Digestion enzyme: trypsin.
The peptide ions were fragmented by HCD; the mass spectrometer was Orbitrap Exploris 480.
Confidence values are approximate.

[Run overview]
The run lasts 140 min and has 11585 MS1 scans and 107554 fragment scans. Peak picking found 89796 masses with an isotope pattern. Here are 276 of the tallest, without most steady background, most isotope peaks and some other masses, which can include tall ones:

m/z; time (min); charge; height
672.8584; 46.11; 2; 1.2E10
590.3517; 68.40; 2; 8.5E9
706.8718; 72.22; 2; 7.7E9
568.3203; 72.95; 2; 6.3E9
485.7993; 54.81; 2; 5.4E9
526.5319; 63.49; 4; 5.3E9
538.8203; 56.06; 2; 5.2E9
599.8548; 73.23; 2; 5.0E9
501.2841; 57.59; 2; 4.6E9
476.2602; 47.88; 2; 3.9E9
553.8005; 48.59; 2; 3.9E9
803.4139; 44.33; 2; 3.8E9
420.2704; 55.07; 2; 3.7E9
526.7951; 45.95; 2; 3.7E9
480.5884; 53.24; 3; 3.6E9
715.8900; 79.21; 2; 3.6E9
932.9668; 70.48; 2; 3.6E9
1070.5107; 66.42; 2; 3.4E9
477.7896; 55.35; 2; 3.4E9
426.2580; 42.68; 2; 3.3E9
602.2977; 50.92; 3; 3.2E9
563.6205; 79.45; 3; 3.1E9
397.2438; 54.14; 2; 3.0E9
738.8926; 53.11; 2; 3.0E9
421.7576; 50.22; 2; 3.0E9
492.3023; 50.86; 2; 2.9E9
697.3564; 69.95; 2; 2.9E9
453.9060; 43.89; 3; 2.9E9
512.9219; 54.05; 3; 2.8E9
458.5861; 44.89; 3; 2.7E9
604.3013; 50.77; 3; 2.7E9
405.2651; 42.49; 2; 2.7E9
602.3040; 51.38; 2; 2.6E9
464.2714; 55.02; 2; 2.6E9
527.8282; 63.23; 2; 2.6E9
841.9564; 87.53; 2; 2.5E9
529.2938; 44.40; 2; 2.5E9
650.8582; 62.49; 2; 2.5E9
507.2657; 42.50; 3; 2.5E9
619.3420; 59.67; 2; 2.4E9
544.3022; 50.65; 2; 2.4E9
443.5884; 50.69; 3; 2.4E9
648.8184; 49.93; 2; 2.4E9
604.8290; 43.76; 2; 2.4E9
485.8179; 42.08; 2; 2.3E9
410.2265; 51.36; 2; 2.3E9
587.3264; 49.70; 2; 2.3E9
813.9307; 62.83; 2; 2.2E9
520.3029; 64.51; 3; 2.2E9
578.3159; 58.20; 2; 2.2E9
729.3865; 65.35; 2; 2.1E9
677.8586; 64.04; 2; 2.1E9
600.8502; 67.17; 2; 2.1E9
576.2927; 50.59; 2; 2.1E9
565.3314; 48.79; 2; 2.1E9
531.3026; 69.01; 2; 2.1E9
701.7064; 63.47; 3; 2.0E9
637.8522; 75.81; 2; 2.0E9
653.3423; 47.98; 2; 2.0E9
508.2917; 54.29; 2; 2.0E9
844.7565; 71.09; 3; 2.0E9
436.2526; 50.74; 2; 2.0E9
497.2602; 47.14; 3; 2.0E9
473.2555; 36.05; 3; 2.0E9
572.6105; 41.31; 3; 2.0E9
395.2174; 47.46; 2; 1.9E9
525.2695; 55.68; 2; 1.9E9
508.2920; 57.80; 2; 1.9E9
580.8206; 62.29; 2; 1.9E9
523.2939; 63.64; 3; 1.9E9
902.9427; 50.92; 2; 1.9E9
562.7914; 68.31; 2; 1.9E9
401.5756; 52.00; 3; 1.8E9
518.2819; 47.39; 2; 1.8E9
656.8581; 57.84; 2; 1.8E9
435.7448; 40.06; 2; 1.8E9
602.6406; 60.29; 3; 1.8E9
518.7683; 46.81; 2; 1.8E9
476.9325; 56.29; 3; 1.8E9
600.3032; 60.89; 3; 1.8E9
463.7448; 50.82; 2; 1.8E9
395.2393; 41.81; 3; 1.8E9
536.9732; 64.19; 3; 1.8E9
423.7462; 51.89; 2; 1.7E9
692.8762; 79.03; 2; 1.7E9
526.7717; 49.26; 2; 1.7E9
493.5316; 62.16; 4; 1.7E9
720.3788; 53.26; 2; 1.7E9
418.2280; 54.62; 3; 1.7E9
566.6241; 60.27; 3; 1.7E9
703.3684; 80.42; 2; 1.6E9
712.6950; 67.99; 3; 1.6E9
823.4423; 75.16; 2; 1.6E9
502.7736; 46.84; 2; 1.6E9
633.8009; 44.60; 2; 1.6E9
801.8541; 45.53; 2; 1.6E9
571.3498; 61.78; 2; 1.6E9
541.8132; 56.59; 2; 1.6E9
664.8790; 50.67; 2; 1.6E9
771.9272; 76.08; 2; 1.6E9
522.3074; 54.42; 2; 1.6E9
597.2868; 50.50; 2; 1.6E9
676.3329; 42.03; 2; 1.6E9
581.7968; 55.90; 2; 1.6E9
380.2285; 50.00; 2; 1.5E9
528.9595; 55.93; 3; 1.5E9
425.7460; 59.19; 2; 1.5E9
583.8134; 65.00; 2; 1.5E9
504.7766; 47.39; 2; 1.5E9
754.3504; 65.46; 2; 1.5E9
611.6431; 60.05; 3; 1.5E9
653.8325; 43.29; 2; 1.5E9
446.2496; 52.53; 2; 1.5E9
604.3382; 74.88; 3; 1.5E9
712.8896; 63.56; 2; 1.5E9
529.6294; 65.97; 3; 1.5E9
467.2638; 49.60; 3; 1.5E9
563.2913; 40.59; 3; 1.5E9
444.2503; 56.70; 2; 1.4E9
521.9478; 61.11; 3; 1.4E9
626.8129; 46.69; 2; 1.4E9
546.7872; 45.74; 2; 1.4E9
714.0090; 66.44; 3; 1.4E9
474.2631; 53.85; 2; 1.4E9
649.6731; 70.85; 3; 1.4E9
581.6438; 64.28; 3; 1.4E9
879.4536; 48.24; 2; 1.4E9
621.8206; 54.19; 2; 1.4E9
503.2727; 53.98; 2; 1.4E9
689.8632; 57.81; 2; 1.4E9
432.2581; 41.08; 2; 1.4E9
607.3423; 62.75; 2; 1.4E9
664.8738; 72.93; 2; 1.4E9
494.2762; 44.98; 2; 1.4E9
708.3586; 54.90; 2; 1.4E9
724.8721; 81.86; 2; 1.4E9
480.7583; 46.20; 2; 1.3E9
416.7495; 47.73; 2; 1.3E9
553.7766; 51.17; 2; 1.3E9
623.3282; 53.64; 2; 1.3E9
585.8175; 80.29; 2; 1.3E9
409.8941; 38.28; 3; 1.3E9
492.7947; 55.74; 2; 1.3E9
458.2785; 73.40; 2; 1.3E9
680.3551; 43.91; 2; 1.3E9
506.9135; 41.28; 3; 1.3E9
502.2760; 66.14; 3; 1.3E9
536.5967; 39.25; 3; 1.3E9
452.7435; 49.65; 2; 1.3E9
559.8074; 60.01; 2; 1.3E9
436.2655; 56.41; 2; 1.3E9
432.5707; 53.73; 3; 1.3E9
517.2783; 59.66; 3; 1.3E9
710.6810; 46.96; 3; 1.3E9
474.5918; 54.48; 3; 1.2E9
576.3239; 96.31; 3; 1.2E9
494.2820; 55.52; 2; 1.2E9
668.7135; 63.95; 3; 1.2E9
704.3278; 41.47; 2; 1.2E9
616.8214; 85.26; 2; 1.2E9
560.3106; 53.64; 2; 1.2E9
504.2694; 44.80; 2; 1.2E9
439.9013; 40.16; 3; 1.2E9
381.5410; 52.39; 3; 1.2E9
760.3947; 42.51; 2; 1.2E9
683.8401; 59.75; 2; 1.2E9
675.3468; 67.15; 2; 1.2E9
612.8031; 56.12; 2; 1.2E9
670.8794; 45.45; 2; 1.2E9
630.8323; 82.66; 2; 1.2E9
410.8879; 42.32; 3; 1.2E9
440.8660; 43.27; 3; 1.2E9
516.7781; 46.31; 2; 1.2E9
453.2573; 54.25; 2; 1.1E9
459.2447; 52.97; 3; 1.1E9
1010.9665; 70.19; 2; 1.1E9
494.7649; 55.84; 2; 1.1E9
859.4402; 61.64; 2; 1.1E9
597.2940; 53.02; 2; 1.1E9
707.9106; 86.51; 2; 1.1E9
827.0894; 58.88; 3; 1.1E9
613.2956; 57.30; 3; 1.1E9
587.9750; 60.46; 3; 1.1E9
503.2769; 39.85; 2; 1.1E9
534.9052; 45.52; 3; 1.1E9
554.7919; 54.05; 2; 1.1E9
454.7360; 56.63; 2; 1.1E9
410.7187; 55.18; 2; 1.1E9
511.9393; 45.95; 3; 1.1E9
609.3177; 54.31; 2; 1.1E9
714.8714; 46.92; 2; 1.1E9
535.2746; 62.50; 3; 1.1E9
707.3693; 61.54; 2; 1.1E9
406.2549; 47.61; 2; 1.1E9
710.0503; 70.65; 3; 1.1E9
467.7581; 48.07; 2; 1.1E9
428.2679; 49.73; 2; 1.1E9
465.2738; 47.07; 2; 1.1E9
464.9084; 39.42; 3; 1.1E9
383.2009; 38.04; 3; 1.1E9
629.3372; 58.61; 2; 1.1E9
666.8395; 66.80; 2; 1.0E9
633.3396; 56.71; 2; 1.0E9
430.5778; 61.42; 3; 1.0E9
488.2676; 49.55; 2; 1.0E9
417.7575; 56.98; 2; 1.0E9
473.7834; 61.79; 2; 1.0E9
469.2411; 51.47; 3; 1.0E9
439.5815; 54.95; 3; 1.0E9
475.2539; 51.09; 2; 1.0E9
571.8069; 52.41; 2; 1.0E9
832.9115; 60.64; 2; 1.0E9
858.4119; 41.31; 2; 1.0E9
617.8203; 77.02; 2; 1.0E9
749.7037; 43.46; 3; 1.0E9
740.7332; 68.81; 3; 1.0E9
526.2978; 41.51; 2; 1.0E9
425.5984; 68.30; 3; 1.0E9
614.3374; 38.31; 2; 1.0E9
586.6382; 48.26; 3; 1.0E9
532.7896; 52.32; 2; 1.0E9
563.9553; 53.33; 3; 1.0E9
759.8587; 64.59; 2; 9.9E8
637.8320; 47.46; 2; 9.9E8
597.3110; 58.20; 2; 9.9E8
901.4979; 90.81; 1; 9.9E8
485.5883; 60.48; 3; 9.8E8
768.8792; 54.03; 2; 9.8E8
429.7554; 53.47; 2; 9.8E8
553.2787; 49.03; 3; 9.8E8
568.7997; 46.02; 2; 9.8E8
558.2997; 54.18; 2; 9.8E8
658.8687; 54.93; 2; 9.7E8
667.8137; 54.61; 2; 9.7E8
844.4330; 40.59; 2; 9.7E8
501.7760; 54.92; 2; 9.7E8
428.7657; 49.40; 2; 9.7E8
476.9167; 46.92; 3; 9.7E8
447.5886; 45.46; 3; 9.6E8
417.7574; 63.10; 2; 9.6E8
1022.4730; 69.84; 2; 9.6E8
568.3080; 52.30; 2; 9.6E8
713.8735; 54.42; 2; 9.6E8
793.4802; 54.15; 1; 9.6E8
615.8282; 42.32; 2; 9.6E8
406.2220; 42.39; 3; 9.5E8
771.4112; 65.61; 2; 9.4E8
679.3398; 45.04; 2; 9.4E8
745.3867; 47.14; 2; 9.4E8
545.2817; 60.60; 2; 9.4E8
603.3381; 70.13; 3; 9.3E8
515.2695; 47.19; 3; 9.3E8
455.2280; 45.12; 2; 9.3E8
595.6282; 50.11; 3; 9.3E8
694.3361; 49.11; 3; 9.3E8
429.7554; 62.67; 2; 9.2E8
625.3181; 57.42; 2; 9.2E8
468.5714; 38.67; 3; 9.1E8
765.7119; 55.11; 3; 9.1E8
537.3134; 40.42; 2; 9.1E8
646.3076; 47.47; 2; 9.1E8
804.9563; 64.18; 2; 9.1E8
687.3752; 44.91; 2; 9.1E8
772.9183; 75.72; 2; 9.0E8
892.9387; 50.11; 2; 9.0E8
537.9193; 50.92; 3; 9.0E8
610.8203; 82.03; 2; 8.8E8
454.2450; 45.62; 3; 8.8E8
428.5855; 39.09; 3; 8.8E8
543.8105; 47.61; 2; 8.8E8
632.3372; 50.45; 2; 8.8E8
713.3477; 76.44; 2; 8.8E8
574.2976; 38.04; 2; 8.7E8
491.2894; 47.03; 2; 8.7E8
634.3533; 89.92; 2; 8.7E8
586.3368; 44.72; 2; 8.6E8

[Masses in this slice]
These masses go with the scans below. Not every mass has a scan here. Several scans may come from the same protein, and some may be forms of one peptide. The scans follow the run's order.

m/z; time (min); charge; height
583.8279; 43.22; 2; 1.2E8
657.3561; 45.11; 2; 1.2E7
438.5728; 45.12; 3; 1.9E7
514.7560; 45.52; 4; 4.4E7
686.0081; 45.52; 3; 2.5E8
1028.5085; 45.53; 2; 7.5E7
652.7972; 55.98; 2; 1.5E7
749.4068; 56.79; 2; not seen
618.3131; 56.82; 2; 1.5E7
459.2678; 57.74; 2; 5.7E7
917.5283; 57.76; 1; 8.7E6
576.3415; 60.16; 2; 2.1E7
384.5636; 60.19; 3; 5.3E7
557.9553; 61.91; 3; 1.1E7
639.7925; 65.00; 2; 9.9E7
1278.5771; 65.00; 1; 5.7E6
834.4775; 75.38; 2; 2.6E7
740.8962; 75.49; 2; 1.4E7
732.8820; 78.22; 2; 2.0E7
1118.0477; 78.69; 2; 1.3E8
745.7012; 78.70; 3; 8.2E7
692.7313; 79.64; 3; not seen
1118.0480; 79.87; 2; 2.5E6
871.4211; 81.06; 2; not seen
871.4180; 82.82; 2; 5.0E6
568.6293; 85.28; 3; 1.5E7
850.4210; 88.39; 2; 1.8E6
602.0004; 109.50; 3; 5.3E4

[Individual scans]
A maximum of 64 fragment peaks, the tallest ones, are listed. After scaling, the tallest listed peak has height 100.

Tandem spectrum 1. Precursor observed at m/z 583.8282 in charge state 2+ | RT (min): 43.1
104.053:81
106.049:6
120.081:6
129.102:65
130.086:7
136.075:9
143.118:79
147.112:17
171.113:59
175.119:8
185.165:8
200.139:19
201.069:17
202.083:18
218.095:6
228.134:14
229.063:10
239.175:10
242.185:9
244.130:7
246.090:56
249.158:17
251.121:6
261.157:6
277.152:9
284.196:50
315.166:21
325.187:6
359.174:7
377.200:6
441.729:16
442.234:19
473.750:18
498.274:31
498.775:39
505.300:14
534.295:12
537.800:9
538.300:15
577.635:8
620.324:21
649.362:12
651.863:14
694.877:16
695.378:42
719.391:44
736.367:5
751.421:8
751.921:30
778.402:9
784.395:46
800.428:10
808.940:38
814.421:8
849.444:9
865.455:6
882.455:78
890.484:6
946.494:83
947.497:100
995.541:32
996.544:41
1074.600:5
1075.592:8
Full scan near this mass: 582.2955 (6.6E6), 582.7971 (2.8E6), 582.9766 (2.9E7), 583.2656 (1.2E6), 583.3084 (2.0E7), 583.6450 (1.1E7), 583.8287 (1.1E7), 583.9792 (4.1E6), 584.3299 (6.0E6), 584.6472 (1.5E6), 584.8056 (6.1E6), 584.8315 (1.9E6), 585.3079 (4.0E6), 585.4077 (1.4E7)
Fragment assignments: {"y1 +K": 147.112, "y2 +N": 261.157, "y7": 784.395, "y8^2 +V": 442.234, "y9 +L": 996.544, "y9^2": 498.775, "y10^2 +A": 534.295, "b2 +VA": 171.113, "b3 +L": 284.196, "y1-H2O": 129.102, "y1-NH3": 130.086, "y2-NH3": 244.130, "y8-H2O": 865.455, "a2": 143.118}
Ranked matches: {"VALVGSHLENK": "highly likely"}
Probably mixed in: MNLSNLKPAEGSTKTR/3 at m/z 582.98, with y1 175.119, b2 246.090, b3 359.174, y6 649.362, y7 778.402, y8 849.444, y9 946.494

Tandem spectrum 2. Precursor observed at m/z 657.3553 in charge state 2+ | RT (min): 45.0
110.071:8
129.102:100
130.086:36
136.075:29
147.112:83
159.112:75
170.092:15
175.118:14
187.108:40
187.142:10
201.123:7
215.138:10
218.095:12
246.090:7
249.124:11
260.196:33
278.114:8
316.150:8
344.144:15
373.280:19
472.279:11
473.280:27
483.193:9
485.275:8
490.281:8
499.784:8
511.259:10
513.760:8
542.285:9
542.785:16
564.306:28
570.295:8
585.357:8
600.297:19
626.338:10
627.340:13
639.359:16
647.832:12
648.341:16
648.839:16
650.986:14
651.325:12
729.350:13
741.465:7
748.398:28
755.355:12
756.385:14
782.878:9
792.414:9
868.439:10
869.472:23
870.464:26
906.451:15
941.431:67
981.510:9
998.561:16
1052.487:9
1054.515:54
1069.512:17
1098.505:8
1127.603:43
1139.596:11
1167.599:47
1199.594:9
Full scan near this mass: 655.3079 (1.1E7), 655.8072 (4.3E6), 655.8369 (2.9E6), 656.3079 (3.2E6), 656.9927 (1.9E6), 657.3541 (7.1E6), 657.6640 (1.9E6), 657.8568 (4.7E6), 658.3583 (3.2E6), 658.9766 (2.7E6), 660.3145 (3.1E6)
Fragment assignments: {"y1 +K": 147.112, "y2 +L": 260.196, "y3 +I": 373.280, "y5 +PD": 585.357, "y6 +R": 741.465, "y8 +EQ": 998.561, "y8^2": 499.784, "y9 +E": 1127.603, "y9^2": 564.306, "b2 +SV": 187.108, "b3 +E": 316.150, "b6 +EQR": 729.350, "b8 +PD": 941.431, "b9 +I": 1054.515, "b10 +L": 1167.599, "y1-H2O": 129.102, "y1-NH3": 130.086, "a2": 159.112, "parent-NH3^2": 648.839, "int(EQRP)": 511.259}
Ranked matches: {"SVEEQRPDILK": "almost certain"}

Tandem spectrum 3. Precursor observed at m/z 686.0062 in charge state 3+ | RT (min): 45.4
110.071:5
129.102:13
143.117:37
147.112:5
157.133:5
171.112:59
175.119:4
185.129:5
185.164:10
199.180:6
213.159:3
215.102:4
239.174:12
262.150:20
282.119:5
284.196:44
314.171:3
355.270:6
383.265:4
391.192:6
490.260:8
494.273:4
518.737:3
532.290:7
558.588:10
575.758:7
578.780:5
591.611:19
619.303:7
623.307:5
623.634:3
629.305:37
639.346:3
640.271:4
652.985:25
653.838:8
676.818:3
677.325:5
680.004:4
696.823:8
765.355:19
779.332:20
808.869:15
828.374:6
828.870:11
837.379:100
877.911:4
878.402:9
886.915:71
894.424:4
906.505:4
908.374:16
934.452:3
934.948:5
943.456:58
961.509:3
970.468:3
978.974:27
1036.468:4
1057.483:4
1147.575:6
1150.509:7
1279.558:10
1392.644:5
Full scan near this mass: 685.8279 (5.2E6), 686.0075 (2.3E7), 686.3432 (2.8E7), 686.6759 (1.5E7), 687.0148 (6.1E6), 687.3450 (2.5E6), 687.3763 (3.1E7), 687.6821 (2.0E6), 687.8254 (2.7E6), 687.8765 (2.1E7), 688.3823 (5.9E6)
Compared with scan 1, this peptide measures about 889.35 Da heavier. Shared peaks include scan 1's b2 and b3. Moved by the same mass, divided by the ion's charge: scan 1's y1 to 1036.468 (y8 here), y2 to 1150.509 (y9 here), y8^2 to 886.915 (y15^2 here), y9^2 to 943.456 (y16^2 here), y10^2 to 978.974 (y17^2 here).
Fragment assignments: {"y1 +R": 175.119, "y2 +S": 262.150, "y3 +E": 391.192, "y4 +V": 490.260, "y5 +E": 619.303, "y6 +C(+57.02)": 779.332, "y7 +E": 908.374, "y8 +K": 1036.468, "y8^2": 518.737, "y9 +N": 1150.509, "y9^2": 575.758, "y10 +E": 1279.558, "y11 +L": 1392.644, "y11^2": 696.823, "y12^2 +H": 765.355, "y13^2 +S": 808.869, "y14^2 +G": 837.379, "y15^2 +V": 886.915, "y15^3": 591.611, "y16^2 +L": 943.456, "y16^3": 629.305, "y17^2 +A": 978.974, "y17^3": 652.985, "b2 +VA": 171.112, "b3 +L": 284.196, "b4 +V": 383.265, "b9": 906.505, "b12^2 +NKE": 639.346, "y14-H2O^2": 828.374, "y14-NH3^2": 828.870, "y15-H2O^2": 877.911, "y15-NH3^2": 878.402, "y16-H2O^2": 934.452, "y16-NH3^2": 934.948, "y17-NH3^2": 970.468, "a2": 143.117, "a4": 355.270, "parent-H2O^3": 680.004, "int(AL-CO)": 157.133, "int(AL)": 185.129, "int(LV-CO)": 185.164, "int(LV)": 213.159, "int(GSH)": 282.119, "immonium H": 110.071}
Ranked matches: {"VALVGSHLENKEC(+57.02)EVESR": "almost certain"}

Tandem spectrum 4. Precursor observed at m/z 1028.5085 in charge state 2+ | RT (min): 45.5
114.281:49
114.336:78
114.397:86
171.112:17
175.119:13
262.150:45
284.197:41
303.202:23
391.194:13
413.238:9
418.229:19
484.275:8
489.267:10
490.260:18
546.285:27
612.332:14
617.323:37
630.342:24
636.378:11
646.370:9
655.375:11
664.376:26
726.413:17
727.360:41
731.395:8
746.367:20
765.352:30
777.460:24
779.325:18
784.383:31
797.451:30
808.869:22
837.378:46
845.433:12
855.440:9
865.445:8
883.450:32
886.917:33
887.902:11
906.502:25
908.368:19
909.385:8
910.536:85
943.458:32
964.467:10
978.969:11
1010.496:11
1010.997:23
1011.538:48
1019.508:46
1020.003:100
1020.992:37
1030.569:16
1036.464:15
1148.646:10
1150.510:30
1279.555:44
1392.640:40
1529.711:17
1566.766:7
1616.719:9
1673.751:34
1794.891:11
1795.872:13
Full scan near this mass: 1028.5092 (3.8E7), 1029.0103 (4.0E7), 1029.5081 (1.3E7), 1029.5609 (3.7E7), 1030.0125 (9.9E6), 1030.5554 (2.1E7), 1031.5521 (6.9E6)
The same neutral mass as scan 3, in a different charge state and at about the same time. Recurring here: scan 3's y10, y11, y12^2, y13^2, y14^2, y15^2, y16^2 and y17^2.
Fragment assignments: {"y1 +R": 175.119, "y2 +S": 262.150, "y3 +E": 391.194, "y4 +V": 490.260, "y6 +C(+57.02)E": 779.325, "y7 +E": 908.368, "y8 +K": 1036.464, "y9 +N": 1150.510, "y10 +E": 1279.555, "y11 +L": 1392.640, "y12 +H": 1529.711, "y12^2": 765.352, "y13 +S": 1616.719, "y13^2": 808.869, "y14 +G": 1673.751, "y14^2": 837.378, "y15^2 +V": 886.917, "y16^2 +L": 943.458, "y17^2 +A": 978.969, "b2 +VA": 171.112, "b3 +L": 284.197, "b7": 664.376, "b8 +L": 777.460, "b9 +E": 906.502, "b11 +NK": 1148.646, "b14 +EC(+57.02)E": 1566.766, "b7-H2O": 646.370, "b12-H2O^2": 630.342, "a7": 636.378, "parent-H2O^2": 1019.508, "parent-NH3^2": 1020.003}
Ranked matches: {"VALVGSHLENKEC(+57.02)EVESR": "almost certain"}

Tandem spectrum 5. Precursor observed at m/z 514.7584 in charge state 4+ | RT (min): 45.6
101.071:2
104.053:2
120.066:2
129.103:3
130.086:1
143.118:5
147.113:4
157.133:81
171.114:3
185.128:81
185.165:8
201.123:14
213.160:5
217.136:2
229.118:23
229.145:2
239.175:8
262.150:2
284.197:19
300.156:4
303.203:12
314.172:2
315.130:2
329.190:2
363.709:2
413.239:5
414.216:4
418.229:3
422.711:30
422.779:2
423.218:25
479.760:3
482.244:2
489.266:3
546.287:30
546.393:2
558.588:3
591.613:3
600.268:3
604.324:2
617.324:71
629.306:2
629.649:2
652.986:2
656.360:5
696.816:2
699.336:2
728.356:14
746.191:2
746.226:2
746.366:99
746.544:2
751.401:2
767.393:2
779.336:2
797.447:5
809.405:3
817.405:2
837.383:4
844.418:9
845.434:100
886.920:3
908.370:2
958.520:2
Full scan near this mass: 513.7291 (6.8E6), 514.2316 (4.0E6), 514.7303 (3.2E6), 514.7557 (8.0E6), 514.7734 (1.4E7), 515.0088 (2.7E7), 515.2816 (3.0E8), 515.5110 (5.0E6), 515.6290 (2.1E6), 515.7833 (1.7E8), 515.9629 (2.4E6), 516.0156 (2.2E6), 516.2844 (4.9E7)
Same neutral mass as scan 4, at another charge and at about the same time. Recurring here: that scan's b2, b3, y2, y6, y7, y14^2 and y15^2.
Fragment assignments: {"y2 +SR": 262.150, "y6": 779.336, "y7 +E": 908.370, "y11^2": 696.816, "y14^2 +GSH": 837.383, "y14^3": 558.588, "y15^2 +V": 886.920, "y15^3": 591.613, "y16^3 +L": 629.306, "y17^3 +A": 652.986, "b2 +VA": 171.114, "b3 +L": 284.197, "a2": 143.118}
Ranked matches: {"VALVGSHLENKEC(+57.02)EVESR": "highly likely"}
Probably mixed in: ALVEAGADGVK/2 at m/z 515.28, with y1 147.113, b2 185.128, y3 303.203, b4 413.239, y4 418.229, y5 489.266, y6 546.287, y7 617.324, y8 746.366, y9 845.434, y10 958.520

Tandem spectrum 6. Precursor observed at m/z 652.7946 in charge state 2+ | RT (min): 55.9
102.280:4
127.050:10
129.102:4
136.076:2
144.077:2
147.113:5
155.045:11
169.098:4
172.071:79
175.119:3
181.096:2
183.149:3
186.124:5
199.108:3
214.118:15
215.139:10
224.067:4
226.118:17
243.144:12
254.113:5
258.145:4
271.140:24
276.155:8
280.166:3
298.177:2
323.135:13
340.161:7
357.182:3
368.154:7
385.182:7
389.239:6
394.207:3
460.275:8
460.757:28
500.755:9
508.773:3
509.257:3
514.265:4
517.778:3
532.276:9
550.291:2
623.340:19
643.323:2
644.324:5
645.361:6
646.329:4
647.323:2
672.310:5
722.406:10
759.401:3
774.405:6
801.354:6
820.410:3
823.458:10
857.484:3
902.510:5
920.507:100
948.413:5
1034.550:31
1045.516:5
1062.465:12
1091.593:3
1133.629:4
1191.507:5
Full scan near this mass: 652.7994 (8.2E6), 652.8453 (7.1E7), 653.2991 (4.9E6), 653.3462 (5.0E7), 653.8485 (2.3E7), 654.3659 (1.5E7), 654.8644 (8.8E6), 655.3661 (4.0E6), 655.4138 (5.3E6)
Fragment assignments: {"y1 +R": 175.119, "y5": 672.310, "y6 +E": 801.354, "y7 +F": 948.413, "y8 +N": 1062.465, "y9 +E": 1191.507, "a2": 215.139, "immonium Y": 136.076}
Ranked matches: {"IENFEYNGYR": "highly likely"}
Probably mixed in: GNVNPTVYAIEK/2 at m/z 652.85, with y1 147.113, b2 172.071, b3 271.140, y2 276.155, b4 385.182, y3 389.239, y4 460.275, y5 623.340, y6 722.406, y7 823.458, y8 920.507, y9 1034.550, y10 1133.629

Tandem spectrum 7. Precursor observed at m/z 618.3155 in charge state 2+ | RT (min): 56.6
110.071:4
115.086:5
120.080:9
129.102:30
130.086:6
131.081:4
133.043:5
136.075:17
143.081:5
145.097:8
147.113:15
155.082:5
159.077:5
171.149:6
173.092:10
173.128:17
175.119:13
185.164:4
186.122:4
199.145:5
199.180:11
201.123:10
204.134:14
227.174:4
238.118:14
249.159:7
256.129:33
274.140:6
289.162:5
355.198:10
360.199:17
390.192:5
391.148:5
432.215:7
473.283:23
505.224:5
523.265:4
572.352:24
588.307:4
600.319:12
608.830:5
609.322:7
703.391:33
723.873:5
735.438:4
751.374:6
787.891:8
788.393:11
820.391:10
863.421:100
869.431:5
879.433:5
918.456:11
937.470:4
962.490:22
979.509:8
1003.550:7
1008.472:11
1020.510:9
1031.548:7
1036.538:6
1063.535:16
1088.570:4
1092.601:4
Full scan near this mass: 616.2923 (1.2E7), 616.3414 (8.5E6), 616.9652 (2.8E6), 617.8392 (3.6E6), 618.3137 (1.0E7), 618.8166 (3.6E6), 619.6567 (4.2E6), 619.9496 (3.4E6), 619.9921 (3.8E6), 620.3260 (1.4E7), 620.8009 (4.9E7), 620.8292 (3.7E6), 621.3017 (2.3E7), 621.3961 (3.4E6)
Fragment assignments: {"y1 +R": 175.119, "y2 +N": 289.162, "y3 +A": 360.199, "y4 +I": 473.283, "y5 +V": 572.352, "y6 +M": 703.391, "y7 +C(+57.02)": 863.421, "y7^2": 432.215, "y8 +V": 962.490, "y9 +T": 1063.535, "b2 +AT": 173.092, "b3 +T": 274.140, "y9-H2O^2": 523.265, "b2-H2O": 155.082, "b3-H2O": 256.129, "b4-H2O": 355.198, "a2": 145.097, "int(TV-CO)": 173.128, "int(TV)": 201.123, "int(VC(+57.02)M)": 391.148, "immonium C(cam)": 133.043}
Ranked matches: {"ATTVC(+57.02)MVIANR": "almost certain"}

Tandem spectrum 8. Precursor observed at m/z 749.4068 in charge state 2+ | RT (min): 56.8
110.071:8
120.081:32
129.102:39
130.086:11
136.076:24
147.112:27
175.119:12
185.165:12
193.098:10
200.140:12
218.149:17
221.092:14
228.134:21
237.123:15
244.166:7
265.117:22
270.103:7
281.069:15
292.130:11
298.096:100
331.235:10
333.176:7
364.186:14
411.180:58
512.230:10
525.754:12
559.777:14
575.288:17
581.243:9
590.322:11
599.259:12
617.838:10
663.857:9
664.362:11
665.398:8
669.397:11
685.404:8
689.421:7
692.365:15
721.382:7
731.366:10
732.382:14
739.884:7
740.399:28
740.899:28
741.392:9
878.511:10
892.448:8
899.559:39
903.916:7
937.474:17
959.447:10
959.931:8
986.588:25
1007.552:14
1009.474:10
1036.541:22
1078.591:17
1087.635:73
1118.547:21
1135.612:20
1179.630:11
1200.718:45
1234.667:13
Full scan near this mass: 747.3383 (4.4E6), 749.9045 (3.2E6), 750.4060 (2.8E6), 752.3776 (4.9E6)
Fragment assignments: {"y1 +K": 147.112, "y2 +A": 218.149, "y3 +L": 331.235, "y7": 689.421, "y9 +PI": 899.559, "y10 +S": 986.588, "y11 +T": 1087.635, "y12 +I": 1200.718, "y13^2 +H": 669.397, "b2 +C(+57.02)H": 298.096, "b3 +I": 411.180, "b4 +T": 512.230, "b5 +S": 599.259, "y1-H2O": 129.102, "y1-NH3": 130.086, "y2-H2O": 200.140, "b5-H2O": 581.243, "b10-H2O^2": 525.754, "b11-H2O^2": 575.288, "a2": 270.103, "parent-H2O^2": 740.399, "parent-NH3^2": 740.899, "immonium H": 110.071}
Ranked matches: {"C(+57.02)HITSPITGTVLAK": "almost certain"}
Probably mixed in: GYASPEGNLAFNEK/2 at m/z 748.85, with b2 221.092, b3 292.130, y6 721.382, y8 892.448, y10 1118.547

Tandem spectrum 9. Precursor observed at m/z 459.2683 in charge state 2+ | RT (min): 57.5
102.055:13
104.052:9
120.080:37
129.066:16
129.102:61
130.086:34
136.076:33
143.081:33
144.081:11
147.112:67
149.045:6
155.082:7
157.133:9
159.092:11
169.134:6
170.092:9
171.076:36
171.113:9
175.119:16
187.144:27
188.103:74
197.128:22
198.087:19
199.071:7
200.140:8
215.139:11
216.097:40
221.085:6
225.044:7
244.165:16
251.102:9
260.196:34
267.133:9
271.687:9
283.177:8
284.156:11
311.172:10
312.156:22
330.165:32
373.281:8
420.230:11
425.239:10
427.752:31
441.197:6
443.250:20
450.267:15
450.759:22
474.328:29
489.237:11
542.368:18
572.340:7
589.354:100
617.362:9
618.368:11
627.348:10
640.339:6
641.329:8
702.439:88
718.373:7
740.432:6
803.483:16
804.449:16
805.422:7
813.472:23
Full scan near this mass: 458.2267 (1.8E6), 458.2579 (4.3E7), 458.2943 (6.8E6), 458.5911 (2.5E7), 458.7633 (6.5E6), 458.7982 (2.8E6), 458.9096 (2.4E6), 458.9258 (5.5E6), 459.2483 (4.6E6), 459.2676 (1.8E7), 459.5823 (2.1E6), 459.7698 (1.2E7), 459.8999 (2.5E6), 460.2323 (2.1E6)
Fragment assignments: {"y1 +K": 147.112, "y2 +I": 260.196, "y3 +L": 373.281, "y4 +T": 474.328, "y5 +D": 589.354, "y6 +I": 702.439, "y7 +T": 803.483, "b2 +NT": 216.097, "y1-H2O": 129.102, "y1-NH3": 130.086, "b2-H2O": 198.087, "b2-NH3": 199.071, "b3-H2O": 311.172, "b3-NH3": 312.156, "a2": 188.103, "parent-H2O^2": 450.267, "parent-NH3^2": 450.759, "int(TI-CO)": 187.144, "int(TI-H2O)": 197.128, "int(TI)": 215.139, "int(TID)": 330.165, "int(IDTL)": 443.250}
Ranked matches: {"NTIDTLIK": "almost certain"}

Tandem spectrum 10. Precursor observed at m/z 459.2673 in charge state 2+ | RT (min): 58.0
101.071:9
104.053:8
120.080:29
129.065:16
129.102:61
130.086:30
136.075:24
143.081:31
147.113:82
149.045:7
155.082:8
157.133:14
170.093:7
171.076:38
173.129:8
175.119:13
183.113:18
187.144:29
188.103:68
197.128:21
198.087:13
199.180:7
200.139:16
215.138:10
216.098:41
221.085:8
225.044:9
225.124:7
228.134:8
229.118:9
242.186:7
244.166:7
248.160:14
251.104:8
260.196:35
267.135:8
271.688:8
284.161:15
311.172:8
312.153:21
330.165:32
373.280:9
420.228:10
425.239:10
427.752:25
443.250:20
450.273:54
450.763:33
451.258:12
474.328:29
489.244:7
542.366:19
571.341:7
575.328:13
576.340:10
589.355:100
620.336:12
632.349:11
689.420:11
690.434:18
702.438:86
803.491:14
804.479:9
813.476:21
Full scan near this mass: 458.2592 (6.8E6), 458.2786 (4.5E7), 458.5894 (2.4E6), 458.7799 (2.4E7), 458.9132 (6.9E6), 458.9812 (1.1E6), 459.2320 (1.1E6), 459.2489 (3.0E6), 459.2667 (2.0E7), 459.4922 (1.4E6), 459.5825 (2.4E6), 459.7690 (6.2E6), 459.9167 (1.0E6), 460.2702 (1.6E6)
The same precursor as scan 9 and at about the same time. Recurring here: scan 9's b2, y1, y2, y3, y4, y5, y6 and y7.
Fragment assignments: {"y1 +K": 147.113, "y2 +I": 260.196, "y3 +L": 373.280, "y4 +T": 474.328, "y5 +D": 589.355, "y6 +I": 702.438, "y7 +T": 803.491, "b2 +NT": 216.098, "y1-H2O": 129.102, "y1-NH3": 130.086, "y2-H2O": 242.186, "y5-H2O": 571.341, "b2-H2O": 198.087, "b3-H2O": 311.172, "b3-NH3": 312.153, "a2": 188.103, "int(TI-CO)": 187.144, "int(TI-H2O)": 197.128, "int(TI)": 215.138, "int(ID)": 229.118, "int(TID)": 330.165, "int(IDTL)": 443.250}
Ranked matches: {"NTIDTLIK": "almost certain"}

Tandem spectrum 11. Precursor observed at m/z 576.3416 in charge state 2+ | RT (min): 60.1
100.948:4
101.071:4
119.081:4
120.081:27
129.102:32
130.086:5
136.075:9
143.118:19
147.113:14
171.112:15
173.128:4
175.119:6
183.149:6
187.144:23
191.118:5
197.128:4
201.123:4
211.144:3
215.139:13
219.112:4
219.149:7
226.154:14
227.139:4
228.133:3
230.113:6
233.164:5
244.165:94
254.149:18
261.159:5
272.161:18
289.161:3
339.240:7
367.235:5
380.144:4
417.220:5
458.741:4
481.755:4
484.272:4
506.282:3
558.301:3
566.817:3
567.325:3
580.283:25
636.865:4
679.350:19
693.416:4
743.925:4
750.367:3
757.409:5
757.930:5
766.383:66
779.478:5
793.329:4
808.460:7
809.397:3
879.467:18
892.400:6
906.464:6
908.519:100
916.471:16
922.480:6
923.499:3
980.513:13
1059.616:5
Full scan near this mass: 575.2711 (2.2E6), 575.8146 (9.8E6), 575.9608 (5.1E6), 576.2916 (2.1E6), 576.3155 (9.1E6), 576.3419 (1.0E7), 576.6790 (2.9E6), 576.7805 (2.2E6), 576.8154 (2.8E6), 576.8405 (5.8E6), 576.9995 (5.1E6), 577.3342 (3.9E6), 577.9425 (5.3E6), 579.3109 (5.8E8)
Fragment assignments: {"y1 +K": 147.113, "y2 +P": 244.165, "y5^2 +LAD": 272.161, "b8": 908.519, "y1-H2O": 129.102, "y1-NH3": 130.086, "y2-H2O": 226.154, "y2-NH3": 227.139, "a2": 215.139}
Ranked matches: {"ELRIPLADPK": "highly likely"}
Probably mixed in: GLTLSVYQNR/2 at m/z 575.81, with b2 171.112, y1 175.119, y2 289.161, y3 417.220, y4 580.283, y5 679.350, y6 766.383, y7 879.467, y8 980.513

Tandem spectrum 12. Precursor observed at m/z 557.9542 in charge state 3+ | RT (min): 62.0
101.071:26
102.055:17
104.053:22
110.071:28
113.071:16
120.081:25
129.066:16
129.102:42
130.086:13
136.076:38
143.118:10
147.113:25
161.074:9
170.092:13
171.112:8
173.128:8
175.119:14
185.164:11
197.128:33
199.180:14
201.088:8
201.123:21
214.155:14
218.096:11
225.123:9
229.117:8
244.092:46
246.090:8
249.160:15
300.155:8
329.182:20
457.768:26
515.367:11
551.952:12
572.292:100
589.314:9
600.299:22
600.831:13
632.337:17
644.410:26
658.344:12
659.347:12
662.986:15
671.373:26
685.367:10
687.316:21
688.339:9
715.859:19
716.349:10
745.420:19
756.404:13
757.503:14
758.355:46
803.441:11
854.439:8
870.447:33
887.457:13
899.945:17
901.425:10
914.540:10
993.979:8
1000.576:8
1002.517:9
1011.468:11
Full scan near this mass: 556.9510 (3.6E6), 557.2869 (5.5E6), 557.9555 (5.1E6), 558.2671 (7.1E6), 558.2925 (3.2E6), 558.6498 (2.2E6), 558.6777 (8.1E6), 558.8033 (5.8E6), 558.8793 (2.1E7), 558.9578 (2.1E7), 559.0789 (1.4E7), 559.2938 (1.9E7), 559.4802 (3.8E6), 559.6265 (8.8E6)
Fragment assignments: {"y1 +K": 147.113, "y4 +VLR": 515.367, "y5 +E": 644.410, "y8 +DQL": 1000.576, "y10^2 +AE": 600.831, "y11^2 +D": 658.344, "y12^2 +D": 715.859, "y1-H2O": 129.102, "y1-NH3": 130.086, "b2-NH3": 225.123, "a1": 101.071, "a2": 214.155, "a3": 329.182, "parent-H2O^3": 551.952, "immonium E": 102.055}
Ranked matches: {"QLDDAEDQLEVLRK": "almost certain"}

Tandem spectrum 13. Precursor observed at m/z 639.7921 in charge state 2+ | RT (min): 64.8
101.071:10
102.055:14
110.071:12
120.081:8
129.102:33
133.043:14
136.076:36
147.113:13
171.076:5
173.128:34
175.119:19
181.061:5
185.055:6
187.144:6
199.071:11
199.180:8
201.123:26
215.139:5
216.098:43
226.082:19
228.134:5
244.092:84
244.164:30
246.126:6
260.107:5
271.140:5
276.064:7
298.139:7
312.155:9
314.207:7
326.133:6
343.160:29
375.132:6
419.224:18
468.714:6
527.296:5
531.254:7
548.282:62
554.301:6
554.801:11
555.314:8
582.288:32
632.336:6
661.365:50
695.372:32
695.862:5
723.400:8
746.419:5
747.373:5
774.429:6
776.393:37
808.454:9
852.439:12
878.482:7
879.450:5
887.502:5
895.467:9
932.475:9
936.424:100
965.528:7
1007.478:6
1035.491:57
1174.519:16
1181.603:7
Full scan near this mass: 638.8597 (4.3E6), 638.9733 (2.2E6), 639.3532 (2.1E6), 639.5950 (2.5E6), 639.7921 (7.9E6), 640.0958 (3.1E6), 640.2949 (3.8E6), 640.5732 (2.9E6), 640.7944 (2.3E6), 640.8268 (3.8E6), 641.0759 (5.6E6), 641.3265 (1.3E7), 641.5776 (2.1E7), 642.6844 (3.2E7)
Fragment assignments: {"y1 +R": 175.119, "y4 +PFE": 548.282, "y5 +L": 661.365, "y6 +D": 776.393, "y7 +C(+57.02)": 936.424, "y7^2": 468.714, "y8 +V": 1035.491, "b2 +NE": 244.092, "b3 +V": 343.160, "y4-NH3": 531.254, "b2-H2O": 226.082, "b3-NH3": 326.133, "a2": 216.098, "int(VC(+57.02))": 260.107, "int(C(+57.02)D)": 276.064, "int(VC(+57.02)D)": 375.132, "immonium E": 102.055, "immonium F": 120.081, "immonium C(cam)": 133.043}
Ranked matches: {"NEVC(+57.02)DLPFER": "almost certain"}

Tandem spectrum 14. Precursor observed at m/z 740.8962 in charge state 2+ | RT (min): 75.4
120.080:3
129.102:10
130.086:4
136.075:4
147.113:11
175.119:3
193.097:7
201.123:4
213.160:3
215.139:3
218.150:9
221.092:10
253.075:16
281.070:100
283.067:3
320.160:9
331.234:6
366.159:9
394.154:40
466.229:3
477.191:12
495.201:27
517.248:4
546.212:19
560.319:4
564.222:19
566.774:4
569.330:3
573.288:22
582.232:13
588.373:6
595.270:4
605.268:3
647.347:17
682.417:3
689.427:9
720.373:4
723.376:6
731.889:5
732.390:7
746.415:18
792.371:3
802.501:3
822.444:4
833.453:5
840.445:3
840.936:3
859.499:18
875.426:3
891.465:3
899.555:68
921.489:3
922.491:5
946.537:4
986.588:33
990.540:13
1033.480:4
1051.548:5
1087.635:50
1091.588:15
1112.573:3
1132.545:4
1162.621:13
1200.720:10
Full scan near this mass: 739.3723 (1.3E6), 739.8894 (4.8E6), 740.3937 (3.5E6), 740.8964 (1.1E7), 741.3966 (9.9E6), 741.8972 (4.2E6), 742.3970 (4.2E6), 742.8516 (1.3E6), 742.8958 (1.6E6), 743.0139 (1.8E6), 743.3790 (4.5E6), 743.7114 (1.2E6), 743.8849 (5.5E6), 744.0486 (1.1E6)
Compared with scan 8, this peptide measures about 17.02 Da lighter. Shared peaks include that scan's y1, y2, y3, y9, y10, y11 and y12. Shifted by that mass: that scan's b2 to 281.070, b3 to 394.154, b4 to 495.201, b5 to 582.232.
Fragment assignments: {"y1 +K": 147.113, "y2 +A": 218.150, "y3 +L": 331.234, "y6 +GTV": 588.373, "y8 +IT": 802.501, "y9 +P": 899.555, "y10 +S": 986.588, "y11 +T": 1087.635, "y12 +I": 1200.720, "b2 +C(+39.99)H": 281.070, "b3 +I": 394.154, "b4 +T": 495.201, "b5 +S": 582.232, "b7 +PI": 792.371, "y1-H2O": 129.102, "y1-NH3": 130.086, "y2-NH3": 201.123, "b4-H2O": 477.191, "b5-H2O": 564.222, "b10-H2O": 1033.480, "b11-H2O": 1132.545, "b11-H2O^2": 566.774, "a2": 253.075, "a3": 366.159, "parent-H2O^2": 731.889, "int(VL)": 213.160, "int(IT)": 215.139, "int(PITGTV)": 569.330, "parent-H2O^2 isotope": 732.390}
Ranked matches: {"C(+39.99)HITSPITGTVLAK": "more likely than not"}

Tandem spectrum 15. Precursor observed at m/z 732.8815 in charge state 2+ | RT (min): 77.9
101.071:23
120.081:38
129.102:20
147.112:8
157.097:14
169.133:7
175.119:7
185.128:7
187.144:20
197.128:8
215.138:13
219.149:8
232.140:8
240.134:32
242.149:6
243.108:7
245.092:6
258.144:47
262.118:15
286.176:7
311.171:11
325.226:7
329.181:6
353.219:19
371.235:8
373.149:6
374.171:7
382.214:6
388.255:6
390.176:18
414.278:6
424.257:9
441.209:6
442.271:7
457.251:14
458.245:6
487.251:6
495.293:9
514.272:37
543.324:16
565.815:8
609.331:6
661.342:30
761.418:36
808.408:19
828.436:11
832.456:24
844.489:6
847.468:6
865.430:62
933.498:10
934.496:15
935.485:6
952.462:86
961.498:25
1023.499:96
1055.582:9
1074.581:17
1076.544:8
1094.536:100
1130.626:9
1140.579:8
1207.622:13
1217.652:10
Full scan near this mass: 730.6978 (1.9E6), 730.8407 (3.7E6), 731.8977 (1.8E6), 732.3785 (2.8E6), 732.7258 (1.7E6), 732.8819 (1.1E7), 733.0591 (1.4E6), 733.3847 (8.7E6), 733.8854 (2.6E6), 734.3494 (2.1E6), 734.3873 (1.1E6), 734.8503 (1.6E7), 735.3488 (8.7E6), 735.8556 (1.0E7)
Fragment assignments: {"y1 +R": 175.119, "y2 +G": 232.140, "y4 +PQ": 457.251, "y5 +G": 514.272, "y6 +F": 661.342, "y7 +F": 808.408, "y8 +G": 865.430, "y9 +S": 952.462, "y10 +A": 1023.499, "y11 +A": 1094.536, "y12 +I": 1207.622, "b2 +GV": 157.097, "b3 +T": 258.144, "b3-H2O": 240.134, "b4-H2O": 353.219, "b5-H2O": 424.257, "b6-H2O": 495.293, "a2": 129.102, "int(IA)": 185.128, "int(TI-CO)": 187.144, "int(TI-H2O)": 197.128, "int(TI)": 215.138, "int(TIA)": 286.176, "immonium Q": 101.071, "immonium F": 120.081}
Ranked matches: {"GVTIAASGFFGPQGR": "almost certain"}
Probably mixed in: FNQLEAPFEIQK/2 at m/z 732.38, with y1 147.112, b2 262.118, y3 388.255, b3 390.176, y6 761.418, y7 832.456, y8 961.498, y9 1074.581

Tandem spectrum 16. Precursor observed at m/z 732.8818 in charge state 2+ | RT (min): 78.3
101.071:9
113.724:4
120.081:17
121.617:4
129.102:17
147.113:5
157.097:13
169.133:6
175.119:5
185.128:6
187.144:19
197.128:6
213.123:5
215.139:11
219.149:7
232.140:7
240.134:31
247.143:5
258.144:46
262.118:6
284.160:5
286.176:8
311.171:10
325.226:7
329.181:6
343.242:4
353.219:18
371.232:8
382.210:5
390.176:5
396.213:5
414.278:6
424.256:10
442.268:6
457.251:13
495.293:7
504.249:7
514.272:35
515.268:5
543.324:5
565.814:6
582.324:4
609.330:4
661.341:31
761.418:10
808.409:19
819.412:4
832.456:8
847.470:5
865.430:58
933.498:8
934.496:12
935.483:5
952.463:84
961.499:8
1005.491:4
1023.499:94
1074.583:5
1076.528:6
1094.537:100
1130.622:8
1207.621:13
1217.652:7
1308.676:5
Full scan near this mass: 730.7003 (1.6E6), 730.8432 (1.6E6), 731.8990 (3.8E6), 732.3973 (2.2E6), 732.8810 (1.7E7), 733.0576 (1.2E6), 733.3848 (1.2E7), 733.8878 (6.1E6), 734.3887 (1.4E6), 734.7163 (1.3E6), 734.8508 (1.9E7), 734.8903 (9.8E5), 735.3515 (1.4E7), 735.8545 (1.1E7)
The same precursor as scan 15 and at about the same time. Shared peaks include that scan's y5, y6, y7, y8, y9, y10, y11 and y12.
Fragment assignments: {"y1 +R": 175.119, "y2 +G": 232.140, "y4 +PQ": 457.251, "y5 +G": 514.272, "y6 +F": 661.341, "y7 +F": 808.409, "y8 +G": 865.430, "y9 +S": 952.463, "y10 +A": 1023.499, "y11 +A": 1094.537, "y12 +I": 1207.621, "y13 +T": 1308.676, "b2 +GV": 157.097, "b3 +T": 258.144, "b4 +I": 371.232, "b5 +A": 442.268, "y10-H2O": 1005.491, "y11-H2O": 1076.528, "b3-H2O": 240.134, "b4-H2O": 353.219, "b5-H2O": 424.256, "b6-H2O": 495.293, "b7-H2O": 582.324, "a2": 129.102, "int(IA)": 185.128, "int(TI-CO)": 187.144, "int(TI-H2O)": 197.128, "int(TI)": 215.139, "int(TIA)": 286.176, "immonium Q": 101.071, "immonium F": 120.081}
Ranked matches: {"GVTIAASGFFGPQGR": "almost certain"}
Probably mixed in: FNQLEAPFEIQK/2 at m/z 732.38, with y1 147.113, b2 262.118, b3 390.176, y6 761.418, y7 832.456, y8 961.499, y9 1074.583

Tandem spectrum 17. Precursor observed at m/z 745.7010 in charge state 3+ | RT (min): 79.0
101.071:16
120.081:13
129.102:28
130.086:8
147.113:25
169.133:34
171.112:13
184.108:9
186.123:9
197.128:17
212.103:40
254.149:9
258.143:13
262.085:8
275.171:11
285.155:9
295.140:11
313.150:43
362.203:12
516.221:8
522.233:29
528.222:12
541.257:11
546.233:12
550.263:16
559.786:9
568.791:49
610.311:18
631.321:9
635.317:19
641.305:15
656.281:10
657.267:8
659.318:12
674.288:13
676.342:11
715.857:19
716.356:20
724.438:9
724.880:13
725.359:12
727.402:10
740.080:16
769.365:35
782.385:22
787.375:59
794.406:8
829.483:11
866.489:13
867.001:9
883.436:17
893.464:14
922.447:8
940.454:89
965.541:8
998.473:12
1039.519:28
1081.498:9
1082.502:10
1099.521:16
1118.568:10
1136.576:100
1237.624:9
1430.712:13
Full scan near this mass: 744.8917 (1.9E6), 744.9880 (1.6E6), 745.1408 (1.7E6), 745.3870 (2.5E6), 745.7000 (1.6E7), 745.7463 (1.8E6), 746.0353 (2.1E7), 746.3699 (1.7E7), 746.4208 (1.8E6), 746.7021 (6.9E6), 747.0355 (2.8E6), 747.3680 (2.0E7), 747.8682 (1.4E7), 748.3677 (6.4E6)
Fragment assignments: {"y1 +K": 147.113, "y2 +Q": 275.171, "y3 +S": 362.203, "y4 +C(+57.02)": 522.233, "y5 +I": 635.317, "y6 +F": 782.385, "y7 +T": 883.436, "y8 +G": 940.454, "y9 +V": 1039.519, "y10 +P": 1136.576, "y10^2": 568.791, "y11 +T": 1237.624, "y12^2 +N": 676.342, "b2 +IG": 171.112, "b6": 546.233, "b7 +L": 659.318, "b8 +Q": 787.375, "b10 +PN": 998.473, "b11 +T": 1099.521, "y1-H2O": 129.102, "y1-NH3": 130.086, "y2-NH3": 258.143, "y8-H2O": 922.447, "y10-H2O": 1118.568, "y10-H2O^2": 559.786, "y11-H2O^2": 610.311, "y13-H2O": 1430.712, "y13-H2O^2": 715.857, "y13-NH3^2": 716.356, "b3-H2O": 254.149, "b6-H2O": 528.222, "b7-H2O": 641.305, "b8-H2O": 769.365, "b11-H2O": 1081.498, "a7": 631.321, "int(PV-CO)": 169.133, "int(PN-CO)": 184.108, "int(PV)": 197.128, "int(PN)": 212.103, "int(TC(+57.02))": 262.085, "int(PNT-H2O)": 295.140, "int(PNT)": 313.150, "immonium Q": 101.071, "immonium F": 120.081, "b11-H2O isotope": 1082.502}
Ranked matches: {"IGTC(+57.02)GGLQPNTPVGTFIC(+57.02)SQK": "almost certain"}

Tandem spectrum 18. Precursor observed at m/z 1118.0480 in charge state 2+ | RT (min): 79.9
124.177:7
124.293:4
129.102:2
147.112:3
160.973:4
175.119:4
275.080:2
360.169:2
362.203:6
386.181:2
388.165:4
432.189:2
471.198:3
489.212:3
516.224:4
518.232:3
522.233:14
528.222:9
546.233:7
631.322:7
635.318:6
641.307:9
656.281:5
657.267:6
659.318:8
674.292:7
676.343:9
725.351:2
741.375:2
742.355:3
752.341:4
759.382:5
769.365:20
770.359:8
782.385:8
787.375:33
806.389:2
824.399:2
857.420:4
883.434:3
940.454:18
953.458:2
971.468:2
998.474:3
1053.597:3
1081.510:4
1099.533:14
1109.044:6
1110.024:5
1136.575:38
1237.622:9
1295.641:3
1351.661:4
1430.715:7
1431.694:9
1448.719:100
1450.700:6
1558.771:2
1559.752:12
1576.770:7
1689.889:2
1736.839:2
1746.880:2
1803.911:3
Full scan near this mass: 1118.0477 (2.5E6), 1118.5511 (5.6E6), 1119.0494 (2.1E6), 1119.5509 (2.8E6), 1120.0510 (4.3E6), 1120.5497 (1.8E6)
The same neutral mass as scan 17, at another charge. Shared peaks include scan 17's y4, y5, y6, y7, y8, y10, y11 and y12^2.
Fragment assignments: {"y1 +K": 147.112, "y3 +SQ": 362.203, "y4 +C(+57.02)": 522.233, "y5 +I": 635.318, "y6 +F": 782.385, "y7 +T": 883.434, "y8 +G": 940.454, "y10 +PV": 1136.575, "y11 +T": 1237.622, "y12 +N": 1351.661, "y12^2": 676.343, "y13 +P": 1448.719, "y14 +Q": 1576.770, "y16 +GL": 1746.880, "y17 +G": 1803.911, "b4": 432.189, "b5 +G": 489.212, "b6 +G": 546.233, "b7 +L": 659.318, "b8 +Q": 787.375, "b10 +PN": 998.474, "b13 +TPV": 1295.641, "y1-H2O": 129.102, "y13-H2O": 1430.715, "y13-NH3": 1431.694, "y14-H2O": 1558.771, "y14-NH3": 1559.752, "b5-H2O": 471.198, "b6-H2O": 528.222, "b7-H2O": 641.307, "b8-H2O": 769.365, "b11-H2O": 1081.510, "a7": 631.322, "a8": 759.382, "parent-H2O^2": 1109.044, "int(C(+57.02)GG)": 275.080, "int(C(+57.02)GGL)": 388.165}
Ranked matches: {"IGTC(+57.02)GGLQPNTPVGTFIC(+57.02)SQK": "almost certain"}

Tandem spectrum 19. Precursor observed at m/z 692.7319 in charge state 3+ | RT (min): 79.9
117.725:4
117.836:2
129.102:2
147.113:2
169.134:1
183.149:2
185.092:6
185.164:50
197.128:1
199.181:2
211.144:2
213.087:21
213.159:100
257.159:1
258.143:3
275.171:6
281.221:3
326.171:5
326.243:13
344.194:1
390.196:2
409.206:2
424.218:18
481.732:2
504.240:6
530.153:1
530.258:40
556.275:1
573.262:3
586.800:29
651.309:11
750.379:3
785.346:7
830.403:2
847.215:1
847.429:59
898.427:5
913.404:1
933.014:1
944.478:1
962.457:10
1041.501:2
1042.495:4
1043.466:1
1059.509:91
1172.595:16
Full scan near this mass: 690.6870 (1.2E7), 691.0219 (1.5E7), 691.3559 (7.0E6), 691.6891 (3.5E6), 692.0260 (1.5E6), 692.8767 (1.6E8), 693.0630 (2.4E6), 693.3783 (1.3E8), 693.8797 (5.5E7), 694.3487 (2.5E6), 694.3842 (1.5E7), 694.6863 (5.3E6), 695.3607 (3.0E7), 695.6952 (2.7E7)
Fragment assignments: nothing assigned
Ranked matches: unidentified
Seems to contain ions of: VILPDPVFNDQK/2 at m/z 692.88, with y1 147.113, b2 213.159, y2 275.171, b3 326.243, y3 390.196, y4 504.240, y5 651.309, y6 750.379, y7 847.429, y8 962.457, y9 1059.509, y10 1172.595

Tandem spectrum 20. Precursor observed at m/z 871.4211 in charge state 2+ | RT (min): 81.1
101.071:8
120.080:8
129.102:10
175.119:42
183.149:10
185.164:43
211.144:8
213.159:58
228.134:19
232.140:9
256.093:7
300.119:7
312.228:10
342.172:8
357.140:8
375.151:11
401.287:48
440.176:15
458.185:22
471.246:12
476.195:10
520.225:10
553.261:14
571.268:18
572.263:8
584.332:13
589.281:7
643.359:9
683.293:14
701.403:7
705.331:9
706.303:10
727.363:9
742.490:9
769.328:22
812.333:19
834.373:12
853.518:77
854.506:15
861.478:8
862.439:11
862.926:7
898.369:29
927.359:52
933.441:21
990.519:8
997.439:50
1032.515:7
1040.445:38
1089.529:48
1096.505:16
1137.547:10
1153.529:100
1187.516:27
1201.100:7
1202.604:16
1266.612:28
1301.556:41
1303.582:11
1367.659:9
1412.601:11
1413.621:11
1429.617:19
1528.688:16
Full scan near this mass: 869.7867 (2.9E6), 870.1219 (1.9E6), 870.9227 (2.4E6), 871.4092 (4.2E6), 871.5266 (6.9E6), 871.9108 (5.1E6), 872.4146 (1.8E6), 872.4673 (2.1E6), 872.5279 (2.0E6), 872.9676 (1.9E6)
Fragment assignments: {"y1 +R": 175.119, "y2 +G": 232.140, "y4 +C(+57.02)Q": 520.225, "y5 +Y": 683.293, "y6 +E": 812.333, "y7 +D": 927.359, "y8 +I": 1040.445, "y9 +F": 1187.516, "y10 +N": 1301.556, "y11 +Q": 1429.617, "y12 +V": 1528.688, "b2 +VI": 213.159, "b3 +V": 312.228, "b6 +QNF": 701.403, "y11-NH3": 1412.601, "y11-H2O^2": 706.303, "a2": 185.164, "immonium Q": 101.071, "immonium F": 120.080}
Ranked matches: {"VIVQNFIDEYC(+57.02)QGR picked at isotope +1": "highly likely"}
Probably mixed in: GTDTTIGVVEGM(+15.99)QFDR/2 at m/z 871.41, with b4 375.151, b5 476.195, b6 589.281, y6 769.328, y7 898.369, y8 997.439, y9 1096.505, y10 1153.529, y11 1266.612, y12 1367.659

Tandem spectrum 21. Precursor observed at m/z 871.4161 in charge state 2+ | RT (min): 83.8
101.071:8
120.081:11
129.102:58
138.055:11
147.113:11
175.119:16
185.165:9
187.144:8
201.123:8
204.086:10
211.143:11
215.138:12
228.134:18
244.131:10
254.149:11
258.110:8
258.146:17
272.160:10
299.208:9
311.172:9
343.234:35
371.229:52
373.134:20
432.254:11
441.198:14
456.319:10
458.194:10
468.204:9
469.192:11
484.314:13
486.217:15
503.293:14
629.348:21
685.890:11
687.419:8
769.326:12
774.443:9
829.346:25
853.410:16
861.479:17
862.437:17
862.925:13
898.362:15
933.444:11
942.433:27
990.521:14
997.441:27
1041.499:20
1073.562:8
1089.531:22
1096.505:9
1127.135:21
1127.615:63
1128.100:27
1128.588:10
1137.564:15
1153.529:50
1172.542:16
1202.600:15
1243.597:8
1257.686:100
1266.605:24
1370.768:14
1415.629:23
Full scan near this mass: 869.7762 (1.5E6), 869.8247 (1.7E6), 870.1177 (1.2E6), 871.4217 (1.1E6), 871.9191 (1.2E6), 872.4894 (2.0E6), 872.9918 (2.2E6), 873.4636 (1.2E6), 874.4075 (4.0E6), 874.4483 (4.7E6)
Fragment assignments: {"y1 +R": 175.119, "y4 +GLS": 432.254, "y5 +A": 503.293, "y7 +AL": 687.419, "y8 +S": 774.443, "y9 +S": 861.479, "y10 +E": 990.521, "y11 +M(+15.99)": 1137.564, "y12 +E": 1266.605, "b2 +IT": 215.138, "y11-CH4SO": 1073.562, "y12-CH4SO": 1202.600, "b3-H2O": 311.172, "a2": 187.144, "parent-NH3^2": 862.925, "immonium F": 120.081}
Ranked matches: {"ITNFEM(+15.99)ESSALAGLSR": "highly likely"}
Probably mixed in: VAGVGDAMVLGTDYSMR/2 at m/z 871.41, with b3 228.134, y7 829.346, y8 942.433, y9 1041.499, y10 1172.542, y13 1415.629

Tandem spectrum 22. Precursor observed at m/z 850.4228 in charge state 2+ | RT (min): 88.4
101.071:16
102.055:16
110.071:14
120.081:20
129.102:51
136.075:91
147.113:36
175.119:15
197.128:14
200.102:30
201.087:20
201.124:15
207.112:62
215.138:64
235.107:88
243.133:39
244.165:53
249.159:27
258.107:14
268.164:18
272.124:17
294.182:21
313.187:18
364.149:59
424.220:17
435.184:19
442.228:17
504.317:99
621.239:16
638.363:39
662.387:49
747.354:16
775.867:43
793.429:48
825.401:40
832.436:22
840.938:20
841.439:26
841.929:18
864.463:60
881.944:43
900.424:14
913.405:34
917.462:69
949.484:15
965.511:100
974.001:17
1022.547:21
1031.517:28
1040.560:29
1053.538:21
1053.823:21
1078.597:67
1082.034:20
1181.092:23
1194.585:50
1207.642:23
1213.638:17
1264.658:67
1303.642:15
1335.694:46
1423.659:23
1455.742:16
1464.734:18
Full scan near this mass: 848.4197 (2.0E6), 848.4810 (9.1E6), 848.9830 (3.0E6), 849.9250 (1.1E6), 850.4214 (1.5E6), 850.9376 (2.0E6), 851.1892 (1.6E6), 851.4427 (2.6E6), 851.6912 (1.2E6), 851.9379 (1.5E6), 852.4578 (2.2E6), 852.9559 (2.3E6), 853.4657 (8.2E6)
Fragment assignments: {"y1 +K": 147.113, "y2 +F": 294.182, "y4 +PL": 504.317, "y6 +GT": 662.387, "y7 +M": 793.429, "y8 +A": 864.463, "y9 +T": 965.511, "y10 +L": 1078.597, "y11 +E": 1207.642, "y12 +G": 1264.658, "y13 +A": 1335.694, "y14 +E": 1464.734, "b2 +YA": 235.107, "b3 +E": 364.149, "b4 +A": 435.184, "y1-H2O": 129.102, "y8-NH3^2": 424.220, "a2": 207.112, "int(LT-H2O)": 197.128, "int(AE)": 201.087, "int(LT)": 215.138, "int(EL)": 243.133, "int(EAG)": 258.107, "int(AEA)": 272.124, "immonium E": 102.055, "immonium F": 120.081, "immonium Y": 136.075}
Ranked matches: {"YAEAGELTAMGTPLFK picked at isotope +1": "almost certain"}

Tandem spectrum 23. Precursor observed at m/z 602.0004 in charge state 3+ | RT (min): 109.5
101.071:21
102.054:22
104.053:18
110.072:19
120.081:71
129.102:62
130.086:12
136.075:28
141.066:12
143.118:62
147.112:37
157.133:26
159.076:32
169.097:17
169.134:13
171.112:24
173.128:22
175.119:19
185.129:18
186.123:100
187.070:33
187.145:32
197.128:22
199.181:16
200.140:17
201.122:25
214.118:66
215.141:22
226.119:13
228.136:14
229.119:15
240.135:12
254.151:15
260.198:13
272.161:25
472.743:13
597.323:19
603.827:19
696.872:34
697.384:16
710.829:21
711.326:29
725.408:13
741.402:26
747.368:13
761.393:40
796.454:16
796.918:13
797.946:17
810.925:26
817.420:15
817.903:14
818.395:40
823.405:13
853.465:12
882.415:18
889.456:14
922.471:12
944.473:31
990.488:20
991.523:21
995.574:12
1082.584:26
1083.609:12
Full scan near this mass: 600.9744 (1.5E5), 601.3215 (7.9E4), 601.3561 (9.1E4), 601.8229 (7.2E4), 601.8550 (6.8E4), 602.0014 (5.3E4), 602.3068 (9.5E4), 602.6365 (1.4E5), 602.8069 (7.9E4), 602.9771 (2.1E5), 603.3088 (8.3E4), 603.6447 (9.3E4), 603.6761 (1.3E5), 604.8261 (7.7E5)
Fragment assignments: nothing assigned
Ranked matches: unassigned

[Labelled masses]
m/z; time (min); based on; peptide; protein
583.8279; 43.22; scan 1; VALVGSHLENK; Uridine phosphorylase (A0A3E4KXY3)
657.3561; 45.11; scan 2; SVEEQRPDILK; emrK
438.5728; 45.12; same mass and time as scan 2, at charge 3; SVEEQRPDILK; emrK
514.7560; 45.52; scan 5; VALVGSHLENKEC(+57.02)EVESR; Uridine phosphorylase (A0A3E4KXY3)
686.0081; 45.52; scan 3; VALVGSHLENKEC(+57.02)EVESR; Uridine phosphorylase (A0A3E4KXY3)
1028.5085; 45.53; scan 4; VALVGSHLENKEC(+57.02)EVESR; Uridine phosphorylase (A0A3E4KXY3)
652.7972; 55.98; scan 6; IENFEYNGYR; Uridine phosphorylase (A0A3E4KXY3)
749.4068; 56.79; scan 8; C(+57.02)HITSPITGTVLAK; emrK
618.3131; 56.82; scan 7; ATTVC(+57.02)MVIANR; Uridine phosphorylase (A0A3E4KXY3)
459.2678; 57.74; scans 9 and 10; NTIDTLIK; Uridine phosphorylase (A0A3E4KXY3)
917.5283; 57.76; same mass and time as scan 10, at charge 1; NTIDTLIK; Uridine phosphorylase (A0A3E4KXY3)
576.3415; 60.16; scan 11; ELRIPLADPK; Uridine phosphorylase (A0A3E4KXY3)
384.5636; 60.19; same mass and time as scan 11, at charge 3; ELRIPLADPK; Uridine phosphorylase (A0A3E4KXY3)
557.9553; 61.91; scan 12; QLDDAEDQLEVLRK; emrK
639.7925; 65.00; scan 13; NEVC(+57.02)DLPFER; Uridine phosphorylase (A0A3E4KXY3)
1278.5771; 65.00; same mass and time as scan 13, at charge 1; NEVC(+57.02)DLPFER; Uridine phosphorylase (A0A3E4KXY3)
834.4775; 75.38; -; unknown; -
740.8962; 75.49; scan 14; C(+39.99)HITSPITGTVLAK (uncertain); emrK, if the peptide is right
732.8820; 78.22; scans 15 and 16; GVTIAASGFFGPQGR; Uridine phosphorylase (A0A3E4KXY3)
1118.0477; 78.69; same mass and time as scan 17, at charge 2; IGTC(+57.02)GGLQPNTPVGTFIC(+57.02)SQK; Uridine phosphorylase (A0A3E4KXY3)
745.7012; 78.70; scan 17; IGTC(+57.02)GGLQPNTPVGTFIC(+57.02)SQK; Uridine phosphorylase (A0A3E4KXY3)
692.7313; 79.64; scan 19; unknown; -
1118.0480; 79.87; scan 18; IGTC(+57.02)GGLQPNTPVGTFIC(+57.02)SQK; Uridine phosphorylase (A0A3E4KXY3)
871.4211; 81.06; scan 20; VIVQNFIDEYC(+57.02)QGR picked at isotope +1; tRNA-specific 2-thiouridylase MnmA (A0A6N2XFW3)
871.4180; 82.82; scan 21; ITNFEM(+15.99)ESSALAGLSR; Uridine phosphorylase (A0A3E4KXY3)
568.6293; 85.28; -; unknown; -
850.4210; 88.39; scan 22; YAEAGELTAMGTPLFK picked at isotope +1; emrK
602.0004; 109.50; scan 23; unknown; -

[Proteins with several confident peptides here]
- Scans 1, 3, 4, 5, 6, 7, 9, 10, 11, 13, 15, 16, 17, 18 and 21: 10 peptides of Uridine phosphorylase (DWX27_03505, A0A3E4KXY3, Bacteroides intestinalis). These scans cover residues 41-58, 116-136, 151-160, 198-222, 227-252, 258-268 and 279-286 of its 292 residues.
- Scans 2, 8, 12 and 22: 4 peptides of Putative multidrug resistance protein EmrK (emrK, A0A6N2UKJ6, Bacteroides intestinalis). These scans cover residues 85-95, 127-140 and 177-206 of its 300 residues. Scan 14 may belong here too.